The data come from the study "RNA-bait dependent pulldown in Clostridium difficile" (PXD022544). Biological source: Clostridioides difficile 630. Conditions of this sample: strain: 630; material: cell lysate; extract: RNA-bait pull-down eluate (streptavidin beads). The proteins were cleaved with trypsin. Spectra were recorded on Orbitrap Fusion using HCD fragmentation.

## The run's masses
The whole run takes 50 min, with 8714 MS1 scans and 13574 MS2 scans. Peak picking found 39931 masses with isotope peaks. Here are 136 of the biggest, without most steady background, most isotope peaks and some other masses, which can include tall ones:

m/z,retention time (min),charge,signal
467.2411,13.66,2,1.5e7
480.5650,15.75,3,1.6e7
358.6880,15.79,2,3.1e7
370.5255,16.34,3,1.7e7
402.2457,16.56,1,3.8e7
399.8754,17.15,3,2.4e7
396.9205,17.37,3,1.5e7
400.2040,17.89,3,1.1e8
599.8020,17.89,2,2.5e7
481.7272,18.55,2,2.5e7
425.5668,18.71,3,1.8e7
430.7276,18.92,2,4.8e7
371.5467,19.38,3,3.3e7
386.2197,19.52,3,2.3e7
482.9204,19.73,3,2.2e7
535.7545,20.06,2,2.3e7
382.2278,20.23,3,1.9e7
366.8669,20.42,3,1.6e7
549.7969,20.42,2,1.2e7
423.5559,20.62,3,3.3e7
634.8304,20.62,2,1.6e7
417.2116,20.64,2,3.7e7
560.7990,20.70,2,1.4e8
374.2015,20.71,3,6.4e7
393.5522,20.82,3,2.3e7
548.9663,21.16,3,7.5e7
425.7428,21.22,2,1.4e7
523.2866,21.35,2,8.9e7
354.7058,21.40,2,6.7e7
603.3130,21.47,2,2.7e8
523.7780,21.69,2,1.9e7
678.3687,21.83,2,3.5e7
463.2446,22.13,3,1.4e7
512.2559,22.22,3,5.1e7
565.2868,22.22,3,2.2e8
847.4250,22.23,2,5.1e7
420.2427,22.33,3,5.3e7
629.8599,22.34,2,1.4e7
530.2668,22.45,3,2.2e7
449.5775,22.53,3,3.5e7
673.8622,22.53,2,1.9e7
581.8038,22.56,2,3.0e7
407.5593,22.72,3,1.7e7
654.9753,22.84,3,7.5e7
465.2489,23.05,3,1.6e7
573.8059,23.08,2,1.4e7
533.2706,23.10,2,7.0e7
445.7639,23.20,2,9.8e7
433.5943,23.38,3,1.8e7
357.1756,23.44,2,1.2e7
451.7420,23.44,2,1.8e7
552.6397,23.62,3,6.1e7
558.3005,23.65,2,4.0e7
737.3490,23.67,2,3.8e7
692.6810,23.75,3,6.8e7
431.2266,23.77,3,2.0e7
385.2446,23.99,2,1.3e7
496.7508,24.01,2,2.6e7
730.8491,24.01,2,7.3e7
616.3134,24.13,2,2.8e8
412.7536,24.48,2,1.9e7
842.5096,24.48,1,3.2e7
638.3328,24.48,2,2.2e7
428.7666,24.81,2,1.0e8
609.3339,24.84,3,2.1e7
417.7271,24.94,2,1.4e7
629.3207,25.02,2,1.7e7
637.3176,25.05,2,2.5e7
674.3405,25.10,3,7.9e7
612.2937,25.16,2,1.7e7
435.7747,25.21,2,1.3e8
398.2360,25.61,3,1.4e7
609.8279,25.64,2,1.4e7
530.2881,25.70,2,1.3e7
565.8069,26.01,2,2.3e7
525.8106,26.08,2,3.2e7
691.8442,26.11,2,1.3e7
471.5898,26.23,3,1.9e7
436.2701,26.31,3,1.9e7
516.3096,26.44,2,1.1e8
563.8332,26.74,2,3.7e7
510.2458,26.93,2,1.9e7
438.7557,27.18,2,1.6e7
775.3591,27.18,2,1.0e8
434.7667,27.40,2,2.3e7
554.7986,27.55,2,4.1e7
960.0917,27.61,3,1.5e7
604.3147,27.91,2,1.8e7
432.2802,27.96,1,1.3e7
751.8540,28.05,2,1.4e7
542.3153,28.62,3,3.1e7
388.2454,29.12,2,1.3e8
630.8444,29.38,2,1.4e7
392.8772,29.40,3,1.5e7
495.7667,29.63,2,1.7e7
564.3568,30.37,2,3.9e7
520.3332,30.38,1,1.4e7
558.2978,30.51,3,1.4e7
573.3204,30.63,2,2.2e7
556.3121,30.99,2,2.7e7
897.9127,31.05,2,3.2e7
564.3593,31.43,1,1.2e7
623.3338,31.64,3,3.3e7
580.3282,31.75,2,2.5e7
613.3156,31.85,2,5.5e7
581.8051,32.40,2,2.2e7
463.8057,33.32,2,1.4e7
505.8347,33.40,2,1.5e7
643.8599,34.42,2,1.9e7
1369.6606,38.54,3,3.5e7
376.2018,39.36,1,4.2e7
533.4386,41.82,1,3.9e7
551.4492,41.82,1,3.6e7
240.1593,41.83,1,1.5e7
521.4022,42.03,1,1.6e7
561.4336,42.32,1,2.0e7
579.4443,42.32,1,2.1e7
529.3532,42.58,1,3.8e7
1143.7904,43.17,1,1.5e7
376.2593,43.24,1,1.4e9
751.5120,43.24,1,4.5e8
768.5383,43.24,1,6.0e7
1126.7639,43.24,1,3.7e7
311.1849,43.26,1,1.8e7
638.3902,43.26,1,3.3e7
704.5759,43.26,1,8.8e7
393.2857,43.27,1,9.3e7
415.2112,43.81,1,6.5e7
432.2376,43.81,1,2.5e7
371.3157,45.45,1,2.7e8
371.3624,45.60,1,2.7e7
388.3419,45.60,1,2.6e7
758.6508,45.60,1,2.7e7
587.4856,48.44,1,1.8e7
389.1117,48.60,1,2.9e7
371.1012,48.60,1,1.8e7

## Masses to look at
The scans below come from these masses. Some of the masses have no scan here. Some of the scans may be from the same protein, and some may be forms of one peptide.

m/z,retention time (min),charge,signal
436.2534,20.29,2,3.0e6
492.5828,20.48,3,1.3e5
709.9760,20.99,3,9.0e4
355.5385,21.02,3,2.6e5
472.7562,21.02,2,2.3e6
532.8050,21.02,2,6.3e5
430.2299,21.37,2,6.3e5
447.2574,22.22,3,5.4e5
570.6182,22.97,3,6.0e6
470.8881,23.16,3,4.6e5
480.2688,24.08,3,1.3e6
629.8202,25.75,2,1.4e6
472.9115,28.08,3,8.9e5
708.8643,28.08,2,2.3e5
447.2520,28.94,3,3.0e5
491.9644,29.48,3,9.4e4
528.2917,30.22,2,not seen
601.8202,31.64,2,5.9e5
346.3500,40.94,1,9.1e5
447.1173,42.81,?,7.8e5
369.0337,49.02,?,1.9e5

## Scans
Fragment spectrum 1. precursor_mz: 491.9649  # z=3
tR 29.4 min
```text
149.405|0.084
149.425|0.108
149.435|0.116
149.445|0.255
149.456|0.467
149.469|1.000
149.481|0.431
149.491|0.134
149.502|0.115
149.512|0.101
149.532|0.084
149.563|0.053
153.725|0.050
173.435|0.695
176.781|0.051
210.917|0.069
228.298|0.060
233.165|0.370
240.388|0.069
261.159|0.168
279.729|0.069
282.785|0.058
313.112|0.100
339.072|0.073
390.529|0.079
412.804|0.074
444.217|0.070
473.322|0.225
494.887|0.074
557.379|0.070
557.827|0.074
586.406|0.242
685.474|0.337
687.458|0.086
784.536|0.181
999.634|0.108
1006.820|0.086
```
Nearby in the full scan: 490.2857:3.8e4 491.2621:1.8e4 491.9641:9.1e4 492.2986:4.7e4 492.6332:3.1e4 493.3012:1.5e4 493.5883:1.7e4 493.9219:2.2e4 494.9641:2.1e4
Peak annotations: {"y4": 473.322, "y5": 586.406, "y6": 685.474, "y7": 784.536, "y10": 999.634, "y11++": 557.827, "b2": 261.159, "a2": 233.165}
Top candidate: FIVDGGTVVLAVRK, high, 99%

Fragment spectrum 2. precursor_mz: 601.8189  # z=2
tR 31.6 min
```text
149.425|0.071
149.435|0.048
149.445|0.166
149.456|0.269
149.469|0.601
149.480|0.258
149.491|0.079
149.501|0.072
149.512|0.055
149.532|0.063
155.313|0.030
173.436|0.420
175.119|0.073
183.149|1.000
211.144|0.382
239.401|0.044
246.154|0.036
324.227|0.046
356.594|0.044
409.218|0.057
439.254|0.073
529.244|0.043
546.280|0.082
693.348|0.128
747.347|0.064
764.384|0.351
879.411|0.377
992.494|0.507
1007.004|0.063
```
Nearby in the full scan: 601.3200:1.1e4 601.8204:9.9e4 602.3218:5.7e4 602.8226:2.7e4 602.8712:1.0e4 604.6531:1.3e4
Peak annotations: {"y1": 175.119, "y2": 246.154, "y3": 409.218, "y4": 546.280, "y5": 693.348, "y6": 764.384, "y7": 879.411, "y8": 992.494, "b2": 211.144, "b3": 324.227, "b4": 439.254, "a2": 183.149}
Top candidate: [+26.0157]-ALLDAFHYAR, medium, 80% or anything else, very low, 20%

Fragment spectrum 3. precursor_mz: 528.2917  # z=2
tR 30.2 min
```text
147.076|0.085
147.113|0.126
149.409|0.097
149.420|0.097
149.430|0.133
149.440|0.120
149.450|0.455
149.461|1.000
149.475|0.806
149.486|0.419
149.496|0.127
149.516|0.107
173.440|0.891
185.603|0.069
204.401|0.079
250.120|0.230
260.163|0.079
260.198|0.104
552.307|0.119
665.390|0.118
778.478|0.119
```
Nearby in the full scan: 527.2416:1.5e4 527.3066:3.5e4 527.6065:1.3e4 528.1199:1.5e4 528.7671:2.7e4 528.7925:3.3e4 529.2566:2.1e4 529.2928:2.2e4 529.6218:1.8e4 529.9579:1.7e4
Peak annotations: {"y1": 147.113, "y2": 260.198, "y4": 552.307, "y5": 665.390, "y6": 778.478, "a2": 250.120}
Top candidate: NYIIYELK, fairly high, 90%

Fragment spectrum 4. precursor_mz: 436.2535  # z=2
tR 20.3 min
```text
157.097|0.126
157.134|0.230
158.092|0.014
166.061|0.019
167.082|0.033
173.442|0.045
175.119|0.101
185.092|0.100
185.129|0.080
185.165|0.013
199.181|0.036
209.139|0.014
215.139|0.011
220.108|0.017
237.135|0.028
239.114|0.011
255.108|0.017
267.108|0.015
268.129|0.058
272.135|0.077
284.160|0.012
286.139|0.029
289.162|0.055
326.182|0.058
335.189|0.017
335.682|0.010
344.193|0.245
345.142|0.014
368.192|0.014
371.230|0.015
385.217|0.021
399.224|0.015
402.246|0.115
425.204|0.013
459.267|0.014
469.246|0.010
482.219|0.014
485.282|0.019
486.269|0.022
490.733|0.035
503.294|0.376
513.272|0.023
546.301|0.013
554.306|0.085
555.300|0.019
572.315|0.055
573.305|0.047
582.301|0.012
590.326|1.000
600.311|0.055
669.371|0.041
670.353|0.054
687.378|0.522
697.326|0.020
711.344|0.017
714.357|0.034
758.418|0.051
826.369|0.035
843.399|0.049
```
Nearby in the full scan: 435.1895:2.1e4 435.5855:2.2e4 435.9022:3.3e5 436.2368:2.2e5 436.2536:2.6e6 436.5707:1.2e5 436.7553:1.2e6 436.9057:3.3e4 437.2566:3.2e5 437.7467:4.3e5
Peak annotations: {"y1": 175.119, "y2": 289.162, "y3": 402.246, "y4": 503.294, "y5": 590.326, "y6": 687.378, "y6++": 344.193, "y7": 758.418, "b2": 185.129, "y1-NH3": 158.092, "y2-NH3": 272.135, "y3-NH3": 385.217, "y4-H2O": 485.282, "y4-NH3": 486.269, "y5-H2O": 572.315, "y5-NH3": 573.305, "y6-H2O": 669.371, "y6-NH3": 670.353, "y6-H2O++": 335.189, "y6-NH3++": 335.682, "a2": 157.134, "internal-PS-CO": 157.097, "internal-PS-H2O": 167.082, "internal-PS": 185.092, "internal-TL": 215.139, "internal-PST-H2O": 268.129, "internal-PST": 286.139, "internal-PSTL": 399.224}
Top candidate: LAPSTLNR, high, 99%

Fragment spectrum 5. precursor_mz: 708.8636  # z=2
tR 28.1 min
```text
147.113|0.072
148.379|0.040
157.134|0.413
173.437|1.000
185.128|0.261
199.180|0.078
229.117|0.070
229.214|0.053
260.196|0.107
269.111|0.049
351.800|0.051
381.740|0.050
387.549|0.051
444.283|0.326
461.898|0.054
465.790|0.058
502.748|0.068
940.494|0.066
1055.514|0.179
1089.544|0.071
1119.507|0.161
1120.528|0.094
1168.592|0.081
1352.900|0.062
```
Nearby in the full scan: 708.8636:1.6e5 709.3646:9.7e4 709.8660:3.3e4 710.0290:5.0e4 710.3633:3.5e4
Peak annotations: {"y1": 147.113, "y2": 260.196, "y4": 444.283, "y8++": 502.748, "y9": 1119.507, "b2": 185.128, "y8-CH4SO": 940.494, "y9-CH4SO": 1055.514, "a2": 157.134, "internal-ID": 229.117}
Top candidate: ALIDFM[+15.9949]EHPSLK, high, 99%

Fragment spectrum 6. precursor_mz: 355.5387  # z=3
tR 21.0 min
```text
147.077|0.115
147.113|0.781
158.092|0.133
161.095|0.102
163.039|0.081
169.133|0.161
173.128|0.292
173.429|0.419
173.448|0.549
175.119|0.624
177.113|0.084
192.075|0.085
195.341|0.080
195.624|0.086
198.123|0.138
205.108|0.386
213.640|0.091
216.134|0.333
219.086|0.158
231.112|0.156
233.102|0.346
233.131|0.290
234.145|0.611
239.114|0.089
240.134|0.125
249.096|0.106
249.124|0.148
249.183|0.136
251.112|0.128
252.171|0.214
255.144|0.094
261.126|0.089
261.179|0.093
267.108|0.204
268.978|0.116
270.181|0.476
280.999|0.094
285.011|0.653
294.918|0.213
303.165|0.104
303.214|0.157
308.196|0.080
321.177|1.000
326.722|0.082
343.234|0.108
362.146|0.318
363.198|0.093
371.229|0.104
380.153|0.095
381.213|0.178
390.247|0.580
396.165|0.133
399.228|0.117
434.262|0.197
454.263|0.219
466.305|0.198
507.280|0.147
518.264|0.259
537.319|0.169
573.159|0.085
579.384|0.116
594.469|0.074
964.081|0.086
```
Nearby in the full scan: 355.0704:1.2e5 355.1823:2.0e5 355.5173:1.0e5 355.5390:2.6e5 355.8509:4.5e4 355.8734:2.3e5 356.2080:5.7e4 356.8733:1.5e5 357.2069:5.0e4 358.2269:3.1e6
Peak annotations: {"y1": 147.113, "y2": 234.145, "y3": 321.177, "y4": 434.262, "b2": 261.126, "b4": 518.264, "y2-H2O": 216.134, "y3-H2O": 303.165, "b4-CH4SO": 454.263, "a2": 233.131, "internal-IKE": 371.229}
Top candidate: M[+15.9949]IKEILSSK, high, 99%

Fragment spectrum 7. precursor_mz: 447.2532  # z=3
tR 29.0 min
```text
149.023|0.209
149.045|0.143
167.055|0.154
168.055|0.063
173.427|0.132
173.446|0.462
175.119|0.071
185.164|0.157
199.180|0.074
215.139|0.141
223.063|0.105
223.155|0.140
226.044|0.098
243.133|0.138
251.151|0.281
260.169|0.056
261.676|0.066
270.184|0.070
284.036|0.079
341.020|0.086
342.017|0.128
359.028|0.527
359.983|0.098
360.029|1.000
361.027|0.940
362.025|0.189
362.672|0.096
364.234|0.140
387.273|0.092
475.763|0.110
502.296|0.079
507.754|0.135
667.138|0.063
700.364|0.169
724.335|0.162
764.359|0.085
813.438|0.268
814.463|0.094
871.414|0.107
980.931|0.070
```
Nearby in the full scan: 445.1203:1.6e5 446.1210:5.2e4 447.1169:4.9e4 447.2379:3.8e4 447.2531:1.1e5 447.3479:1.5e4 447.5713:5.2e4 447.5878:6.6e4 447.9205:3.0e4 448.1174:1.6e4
Peak annotations: {"y1": 175.119, "y3": 387.273, "y4": 502.296, "y6": 764.359, "y8++": 507.754, "y6-CH4SO": 700.364, "a2": 185.164}
Top candidate: VLLHLM[+15.9949]DDLVR, medium, 70% or anything else, very low, 30%

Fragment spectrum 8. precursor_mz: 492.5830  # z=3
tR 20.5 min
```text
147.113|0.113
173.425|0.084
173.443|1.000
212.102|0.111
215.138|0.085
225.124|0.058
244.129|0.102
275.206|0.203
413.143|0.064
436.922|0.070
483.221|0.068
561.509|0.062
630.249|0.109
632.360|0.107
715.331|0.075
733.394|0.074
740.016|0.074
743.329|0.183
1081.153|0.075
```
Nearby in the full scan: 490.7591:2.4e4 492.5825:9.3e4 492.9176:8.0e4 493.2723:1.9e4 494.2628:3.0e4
Peak annotations: {"y1": 147.113, "y2": 275.206, "y5": 632.360, "b5": 630.249, "b6": 743.329, "a6": 715.331}
Top candidate: DNDRELTELDKK, fairly high, 90%

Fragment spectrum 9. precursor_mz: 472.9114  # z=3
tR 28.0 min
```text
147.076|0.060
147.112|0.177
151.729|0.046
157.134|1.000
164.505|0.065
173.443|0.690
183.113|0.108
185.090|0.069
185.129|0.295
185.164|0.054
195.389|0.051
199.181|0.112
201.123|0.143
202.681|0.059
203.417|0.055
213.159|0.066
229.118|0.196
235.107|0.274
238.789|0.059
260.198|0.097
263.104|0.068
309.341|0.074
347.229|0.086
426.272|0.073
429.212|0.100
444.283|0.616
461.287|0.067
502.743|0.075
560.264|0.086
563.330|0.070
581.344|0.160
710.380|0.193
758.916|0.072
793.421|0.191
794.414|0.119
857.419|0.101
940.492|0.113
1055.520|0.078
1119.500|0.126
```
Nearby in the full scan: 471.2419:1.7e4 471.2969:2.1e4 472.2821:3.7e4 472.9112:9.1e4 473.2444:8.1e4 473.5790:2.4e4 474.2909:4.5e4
The same neutral mass as scan 5, in a different charge state and at about the same time. The peaks in common include that scan's b2, y1, y2, y4, y8++ and y9.
Peak annotations: {"y1": 147.112, "y2": 260.198, "y3": 347.229, "y4": 444.283, "y5": 581.344, "y6": 710.380, "y7": 857.419, "y7++": 429.212, "y8++": 502.743, "y9": 1119.500, "y9++": 560.264, "b2": 185.129, "y4-H2O": 426.272, "y5-H2O": 563.330, "y7-CH4SO": 793.421, "y8-CH4SO": 940.492, "y9-CH4SO": 1055.520, "a2": 157.134, "internal-SL-H2O": 183.113, "internal-PS": 185.090, "internal-SL": 201.123, "internal-ID": 229.118, "internal-DF-CO": 235.107, "internal-DF": 263.104}
Top candidate: ALIDFM[+15.9949]EHPSLK, high, 99%

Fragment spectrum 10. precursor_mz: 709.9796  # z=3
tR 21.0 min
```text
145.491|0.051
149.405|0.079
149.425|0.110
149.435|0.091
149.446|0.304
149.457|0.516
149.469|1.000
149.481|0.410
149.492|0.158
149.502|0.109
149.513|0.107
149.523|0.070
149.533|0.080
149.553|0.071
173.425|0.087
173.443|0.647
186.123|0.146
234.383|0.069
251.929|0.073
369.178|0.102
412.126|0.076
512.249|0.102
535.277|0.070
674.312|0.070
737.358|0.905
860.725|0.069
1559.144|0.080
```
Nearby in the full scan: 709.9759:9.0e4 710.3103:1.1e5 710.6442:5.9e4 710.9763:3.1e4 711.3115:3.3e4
Peak annotations: {"y4": 512.249, "y6": 737.358, "y6++": 369.178, "y9++": 535.277, "y11++": 674.312}
Top candidate: M[+15.9949]NDM[+15.9949]KEYDFGKPQSYSR, very low, 35% or anything else, medium, 65%

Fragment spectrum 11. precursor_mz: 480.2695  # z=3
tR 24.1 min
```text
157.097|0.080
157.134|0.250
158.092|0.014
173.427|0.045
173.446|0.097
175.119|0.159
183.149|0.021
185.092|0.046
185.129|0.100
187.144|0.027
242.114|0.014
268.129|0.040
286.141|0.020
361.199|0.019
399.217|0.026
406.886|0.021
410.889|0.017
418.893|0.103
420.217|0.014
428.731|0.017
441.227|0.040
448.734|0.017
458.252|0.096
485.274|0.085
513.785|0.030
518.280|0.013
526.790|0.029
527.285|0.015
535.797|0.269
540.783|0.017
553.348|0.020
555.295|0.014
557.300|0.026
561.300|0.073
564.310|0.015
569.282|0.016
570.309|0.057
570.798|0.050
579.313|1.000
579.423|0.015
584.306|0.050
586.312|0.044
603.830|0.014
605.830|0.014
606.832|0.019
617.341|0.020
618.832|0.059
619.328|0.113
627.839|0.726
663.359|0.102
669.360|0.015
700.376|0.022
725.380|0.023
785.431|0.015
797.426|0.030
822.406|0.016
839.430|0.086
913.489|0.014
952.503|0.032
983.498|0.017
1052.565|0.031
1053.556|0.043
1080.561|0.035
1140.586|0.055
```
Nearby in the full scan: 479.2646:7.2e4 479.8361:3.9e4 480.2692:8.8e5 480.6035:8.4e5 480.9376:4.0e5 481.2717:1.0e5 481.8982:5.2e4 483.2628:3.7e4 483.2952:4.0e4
Compared with scan 4, this peptide measures about 567.29 Da heavier. Shared peaks include scan 4's b2 and y1. Shifted by that mass, divided by the ion's charge: that scan's y6++ to 627.839 (y10++ here).
Peak annotations: {"y1": 175.119, "y2": 361.199, "y3": 458.252, "y4": 586.312, "y6++": 428.731, "y7++": 485.274, "y8++": 535.797, "y9++": 579.313, "y10++": 627.839, "y10+++": 418.893, "y11++": 663.359, "b2": 185.129, "y1-NH3": 158.092, "y3-NH3": 441.227, "y4-NH3": 569.282, "y5-NH3": 725.380, "y6-NH3": 839.430, "y6-NH3++": 420.217, "y8-NH3": 1053.556, "y8-H2O++": 526.790, "y8-NH3++": 527.285, "y9-NH3": 1140.586, "y9-H2O++": 570.309, "y9-NH3++": 570.798, "y10-H2O++": 618.832, "y10-NH3++": 619.328, "a2": 157.134, "internal-PS-CO": 157.097, "internal-PS": 185.092, "internal-PST-H2O": 268.129, "internal-PST": 286.141}
Top candidate: LAPSTLNRQPWR, high, 99%

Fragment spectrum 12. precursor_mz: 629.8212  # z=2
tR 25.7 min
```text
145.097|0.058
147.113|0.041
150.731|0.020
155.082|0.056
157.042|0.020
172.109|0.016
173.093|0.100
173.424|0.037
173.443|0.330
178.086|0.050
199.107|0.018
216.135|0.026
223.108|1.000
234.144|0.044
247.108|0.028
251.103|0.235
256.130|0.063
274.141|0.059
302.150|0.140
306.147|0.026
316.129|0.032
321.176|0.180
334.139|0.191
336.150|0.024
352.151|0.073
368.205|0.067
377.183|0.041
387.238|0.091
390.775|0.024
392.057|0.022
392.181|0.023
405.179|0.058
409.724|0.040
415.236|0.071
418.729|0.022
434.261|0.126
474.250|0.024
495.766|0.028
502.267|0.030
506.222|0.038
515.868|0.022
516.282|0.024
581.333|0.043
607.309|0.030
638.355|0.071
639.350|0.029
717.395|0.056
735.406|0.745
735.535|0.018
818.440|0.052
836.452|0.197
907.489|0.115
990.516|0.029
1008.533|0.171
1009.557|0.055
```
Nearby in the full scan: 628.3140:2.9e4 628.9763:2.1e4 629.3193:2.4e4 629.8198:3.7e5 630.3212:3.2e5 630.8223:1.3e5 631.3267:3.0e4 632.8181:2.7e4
Peak annotations: {"y1": 147.113, "y2": 234.144, "y3": 321.176, "y4": 434.261, "y5": 581.333, "y6": 638.355, "y7": 735.406, "y7++": 368.205, "y8": 836.452, "y8++": 418.729, "y9": 907.489, "y10": 1008.533, "b2": 251.103, "b3": 352.151, "y2-H2O": 216.135, "y7-H2O": 717.395, "y8-H2O": 818.440, "y8-H2O++": 409.724, "y10-H2O": 990.516, "y10-H2O++": 495.766, "b3-H2O": 334.139, "b4-H2O": 405.179, "b5-H2O": 506.222, "a2": 223.108, "internal-TA-CO": 145.097, "internal-PG": 155.082, "internal-TA": 173.093, "internal-TP": 199.107, "internal-TPG": 256.130, "internal-TAT": 274.141, "internal-PGF": 302.150, "internal-PGFI": 415.236, "internal-PGFIS": 502.267}
Top candidate: SYTATPGFISSK, high, 99%

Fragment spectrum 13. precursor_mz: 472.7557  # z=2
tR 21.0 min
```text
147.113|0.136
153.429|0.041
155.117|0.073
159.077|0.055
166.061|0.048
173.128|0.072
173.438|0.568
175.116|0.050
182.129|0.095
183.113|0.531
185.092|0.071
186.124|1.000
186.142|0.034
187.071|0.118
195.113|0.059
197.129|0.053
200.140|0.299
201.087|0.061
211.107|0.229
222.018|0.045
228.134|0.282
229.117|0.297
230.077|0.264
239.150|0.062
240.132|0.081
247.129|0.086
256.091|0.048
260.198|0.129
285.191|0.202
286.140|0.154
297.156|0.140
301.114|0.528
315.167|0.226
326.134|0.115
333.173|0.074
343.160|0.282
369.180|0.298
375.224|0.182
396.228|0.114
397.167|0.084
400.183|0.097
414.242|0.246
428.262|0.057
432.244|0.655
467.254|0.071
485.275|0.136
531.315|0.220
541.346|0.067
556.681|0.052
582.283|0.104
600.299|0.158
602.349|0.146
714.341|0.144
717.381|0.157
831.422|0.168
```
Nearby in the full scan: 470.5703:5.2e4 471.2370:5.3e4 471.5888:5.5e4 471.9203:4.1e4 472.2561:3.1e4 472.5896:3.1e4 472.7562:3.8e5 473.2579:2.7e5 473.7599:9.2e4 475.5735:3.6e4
Peak annotations: {"y2": 247.129, "y3": 375.224, "y4": 432.244, "y5": 531.315, "y6": 602.349, "y7": 717.381, "y8": 831.422, "b2": 228.134, "b3": 343.160, "y2-H2O": 229.117, "b2-NH3": 211.107, "b3-NH3": 326.134, "b4-NH3": 397.167, "a2": 200.140, "a3": 315.167, "internal-VGK": 285.191, "internal-DAV": 286.140, "internal-NDA": 301.114, "internal-NDAV": 400.183}
Top candidate: INDAVGKEV, high, 99%

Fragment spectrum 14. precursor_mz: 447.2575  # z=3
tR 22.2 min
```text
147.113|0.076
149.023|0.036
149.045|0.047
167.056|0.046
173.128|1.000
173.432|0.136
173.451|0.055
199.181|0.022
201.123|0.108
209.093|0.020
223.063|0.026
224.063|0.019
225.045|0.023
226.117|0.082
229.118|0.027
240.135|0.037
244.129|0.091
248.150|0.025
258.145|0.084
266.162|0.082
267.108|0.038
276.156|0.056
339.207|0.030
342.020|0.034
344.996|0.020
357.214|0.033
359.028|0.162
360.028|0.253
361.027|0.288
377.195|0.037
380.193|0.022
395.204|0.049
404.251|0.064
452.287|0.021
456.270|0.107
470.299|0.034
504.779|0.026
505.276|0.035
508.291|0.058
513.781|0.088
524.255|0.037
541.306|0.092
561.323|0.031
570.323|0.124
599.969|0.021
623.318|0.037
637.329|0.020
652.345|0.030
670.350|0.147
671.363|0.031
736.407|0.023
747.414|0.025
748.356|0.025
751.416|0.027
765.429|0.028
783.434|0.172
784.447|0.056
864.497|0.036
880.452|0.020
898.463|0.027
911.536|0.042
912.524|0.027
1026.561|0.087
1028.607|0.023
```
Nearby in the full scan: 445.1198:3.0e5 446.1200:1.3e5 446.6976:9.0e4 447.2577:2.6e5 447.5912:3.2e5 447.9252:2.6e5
Peak annotations: {"y1": 147.113, "y2": 276.156, "y3": 404.251, "y4": 541.306, "y5": 670.350, "y6": 783.434, "y7": 911.536, "y7++": 456.270, "y8": 1026.561, "y8++": 513.781, "y9++": 570.323, "b2": 201.123, "y2-H2O": 258.145, "y5-H2O": 652.345, "y6-H2O": 765.429, "y8-H2O++": 504.779, "y8-NH3++": 505.276, "y9-H2O++": 561.323, "a2": 173.128, "internal-ID": 229.118, "internal-DK": 244.129, "internal-HK": 266.162, "internal-EH": 267.108, "internal-IDK": 357.214, "internal-EHK-H2O": 377.195, "internal-IEH": 380.193, "internal-EHK": 395.204, "internal-IIDK": 470.299, "internal-KIEH": 508.291}
Top candidate: SIIDKIEHKEK, high, 99%

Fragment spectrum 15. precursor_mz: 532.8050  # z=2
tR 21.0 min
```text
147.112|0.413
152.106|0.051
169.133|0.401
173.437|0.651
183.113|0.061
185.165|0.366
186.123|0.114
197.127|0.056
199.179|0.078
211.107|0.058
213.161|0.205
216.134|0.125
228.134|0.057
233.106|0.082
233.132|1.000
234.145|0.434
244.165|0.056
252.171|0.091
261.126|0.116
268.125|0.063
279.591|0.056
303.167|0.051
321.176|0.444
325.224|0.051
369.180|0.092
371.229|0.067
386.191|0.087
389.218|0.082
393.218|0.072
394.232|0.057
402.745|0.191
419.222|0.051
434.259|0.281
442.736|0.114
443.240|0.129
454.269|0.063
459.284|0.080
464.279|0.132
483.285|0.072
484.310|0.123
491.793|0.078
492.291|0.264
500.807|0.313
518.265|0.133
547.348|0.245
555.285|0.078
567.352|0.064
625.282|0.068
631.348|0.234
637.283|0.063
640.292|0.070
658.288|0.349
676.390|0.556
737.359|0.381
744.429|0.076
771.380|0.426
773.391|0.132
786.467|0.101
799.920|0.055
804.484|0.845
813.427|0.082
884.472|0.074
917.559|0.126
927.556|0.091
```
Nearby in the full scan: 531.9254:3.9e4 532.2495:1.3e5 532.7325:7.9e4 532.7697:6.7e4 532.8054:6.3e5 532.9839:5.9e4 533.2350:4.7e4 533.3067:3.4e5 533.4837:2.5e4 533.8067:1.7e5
The same neutral mass as scan 6, at another charge and at about the same time. The peaks in common include scan 6's b2, b4, y1, y2, y3 and y4.
Peak annotations: {"y1": 147.112, "y2": 234.145, "y3": 321.176, "y4": 434.259, "y5": 547.348, "y6": 676.390, "y7": 804.484, "y7++": 402.745, "y8": 917.559, "y8++": 459.284, "b2": 261.126, "b3": 389.218, "b4": 518.265, "b5": 631.348, "b6": 744.429, "y2-H2O": 216.134, "y3-H2O": 303.167, "y7-H2O": 786.467, "y7-NH3++": 394.232, "b2-CH4SO": 197.127, "b3-CH4SO": 325.224, "b4-CH4SO": 454.269, "b5-CH4SO": 567.352, "a2": 233.132, "parent-CH4SO++": 500.807, "internal-IKE": 371.229, "internal-IKEI": 484.310}
Top candidate: M[+15.9949]IKEILSSK, high, 99%

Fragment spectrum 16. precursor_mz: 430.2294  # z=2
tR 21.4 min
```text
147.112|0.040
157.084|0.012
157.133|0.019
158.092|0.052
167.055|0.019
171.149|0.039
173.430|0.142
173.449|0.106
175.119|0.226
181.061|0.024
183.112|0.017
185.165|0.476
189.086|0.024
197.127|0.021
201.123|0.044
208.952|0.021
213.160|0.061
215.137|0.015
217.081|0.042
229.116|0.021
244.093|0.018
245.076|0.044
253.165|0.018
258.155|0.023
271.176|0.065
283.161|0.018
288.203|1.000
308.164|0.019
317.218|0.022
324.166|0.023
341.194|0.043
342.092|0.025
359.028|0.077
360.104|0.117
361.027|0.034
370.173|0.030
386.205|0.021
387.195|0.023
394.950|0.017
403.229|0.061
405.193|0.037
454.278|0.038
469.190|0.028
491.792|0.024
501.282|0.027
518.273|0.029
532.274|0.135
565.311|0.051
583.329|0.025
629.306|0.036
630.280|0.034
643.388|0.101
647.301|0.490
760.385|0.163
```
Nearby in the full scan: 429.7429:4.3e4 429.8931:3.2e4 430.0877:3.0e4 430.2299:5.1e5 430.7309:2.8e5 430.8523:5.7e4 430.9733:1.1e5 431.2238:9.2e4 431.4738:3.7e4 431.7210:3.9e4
Peak annotations: {"y1": 175.119, "y2": 288.203, "y3": 403.229, "y4": 532.274, "y5": 647.301, "y6": 760.385, "b2": 213.160, "y1-NH3": 158.092, "y2-NH3": 271.176, "y3-NH3": 386.205, "y5-NH3": 630.280, "a2": 185.165, "internal-ID-CO": 201.123, "internal-DE-CO": 217.081, "internal-ID": 229.116, "internal-DE": 245.076, "internal-DED-H2O": 342.092, "internal-DED": 360.104}
Top candidate: VIDEDIR, high, 99%

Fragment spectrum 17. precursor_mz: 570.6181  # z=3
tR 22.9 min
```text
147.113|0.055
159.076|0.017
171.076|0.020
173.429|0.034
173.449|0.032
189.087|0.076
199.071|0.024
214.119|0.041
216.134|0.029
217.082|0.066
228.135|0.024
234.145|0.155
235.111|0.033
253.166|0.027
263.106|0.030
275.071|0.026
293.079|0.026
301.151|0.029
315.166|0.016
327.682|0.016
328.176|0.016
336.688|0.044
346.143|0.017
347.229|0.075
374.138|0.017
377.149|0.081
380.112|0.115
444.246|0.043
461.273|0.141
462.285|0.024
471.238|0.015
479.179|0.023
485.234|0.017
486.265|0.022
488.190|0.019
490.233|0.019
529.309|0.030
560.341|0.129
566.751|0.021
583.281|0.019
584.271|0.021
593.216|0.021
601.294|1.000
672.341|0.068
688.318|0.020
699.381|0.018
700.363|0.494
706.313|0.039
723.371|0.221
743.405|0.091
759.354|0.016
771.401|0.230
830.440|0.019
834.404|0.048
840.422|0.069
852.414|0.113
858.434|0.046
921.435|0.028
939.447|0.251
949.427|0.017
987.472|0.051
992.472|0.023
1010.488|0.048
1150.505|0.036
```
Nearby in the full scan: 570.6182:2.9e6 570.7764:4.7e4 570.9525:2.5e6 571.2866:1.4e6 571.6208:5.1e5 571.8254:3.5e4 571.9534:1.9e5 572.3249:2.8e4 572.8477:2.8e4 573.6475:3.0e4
Peak annotations: -
Top candidate: unknown

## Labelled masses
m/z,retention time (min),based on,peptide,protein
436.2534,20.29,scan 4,LAPSTLNR,Nitroreductase-family protein (Q18AY4)
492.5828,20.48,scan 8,DNDRELTELDKK,fliM
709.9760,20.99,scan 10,M[+15.9949]NDM[+15.9949]KEYDFGKPQSYSR (only a guess),"fliM, if the peptide is right"
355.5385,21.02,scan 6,M[+15.9949]IKEILSSK,nfo
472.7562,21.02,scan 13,INDAVGKEV,fliM
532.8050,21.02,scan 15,M[+15.9949]IKEILSSK,nfo
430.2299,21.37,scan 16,VIDEDIR,nfo
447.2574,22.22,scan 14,SIIDKIEHKEK,nfo
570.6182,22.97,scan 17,unassigned,-
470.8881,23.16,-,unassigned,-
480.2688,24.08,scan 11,LAPSTLNRQPWR,Nitroreductase-family protein (Q18AY4)
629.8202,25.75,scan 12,SYTATPGFISSK,fliM
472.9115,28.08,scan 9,ALIDFM[+15.9949]EHPSLK,nfo
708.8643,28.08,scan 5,ALIDFM[+15.9949]EHPSLK,nfo
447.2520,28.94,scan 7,VLLHLM[+15.9949]DDLVR (uncertain),"fliM, if the peptide is right"
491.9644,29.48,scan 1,FIVDGGTVVLAVRK,Nitroreductase-family protein (Q18AY4)
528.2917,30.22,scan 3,NYIIYELK,fliM
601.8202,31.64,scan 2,[+26.0157]-ALLDAFHYAR (uncertain),"Nitroreductase-family protein (Q18AY4), if the peptide is right"
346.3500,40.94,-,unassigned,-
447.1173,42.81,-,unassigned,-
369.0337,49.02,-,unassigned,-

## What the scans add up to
- Scans 1, 4 and 11: 3 peptides of Nitroreductase-family protein (CD630_11250, Q18AY4). These scans cover residues 208-233 of its 289 residues. Scan 2 may belong here too.
- Scans 3, 8, 12 and 13: 4 peptides of Flagellar motor switch protein FliM (fliM, Q18D13). These scans cover residues 36-43, 108-119, 269-280 and 285-293 of its 293 residues. Scans 7 and 10 may belong here too.
- Scans 5, 6, 9, 14, 15 and 16: 4 peptides of Probable endonuclease 4 (nfo, Q189A4). These scans cover residues 88-94, 160-170, 238-249 and 270-278 of its 278 residues.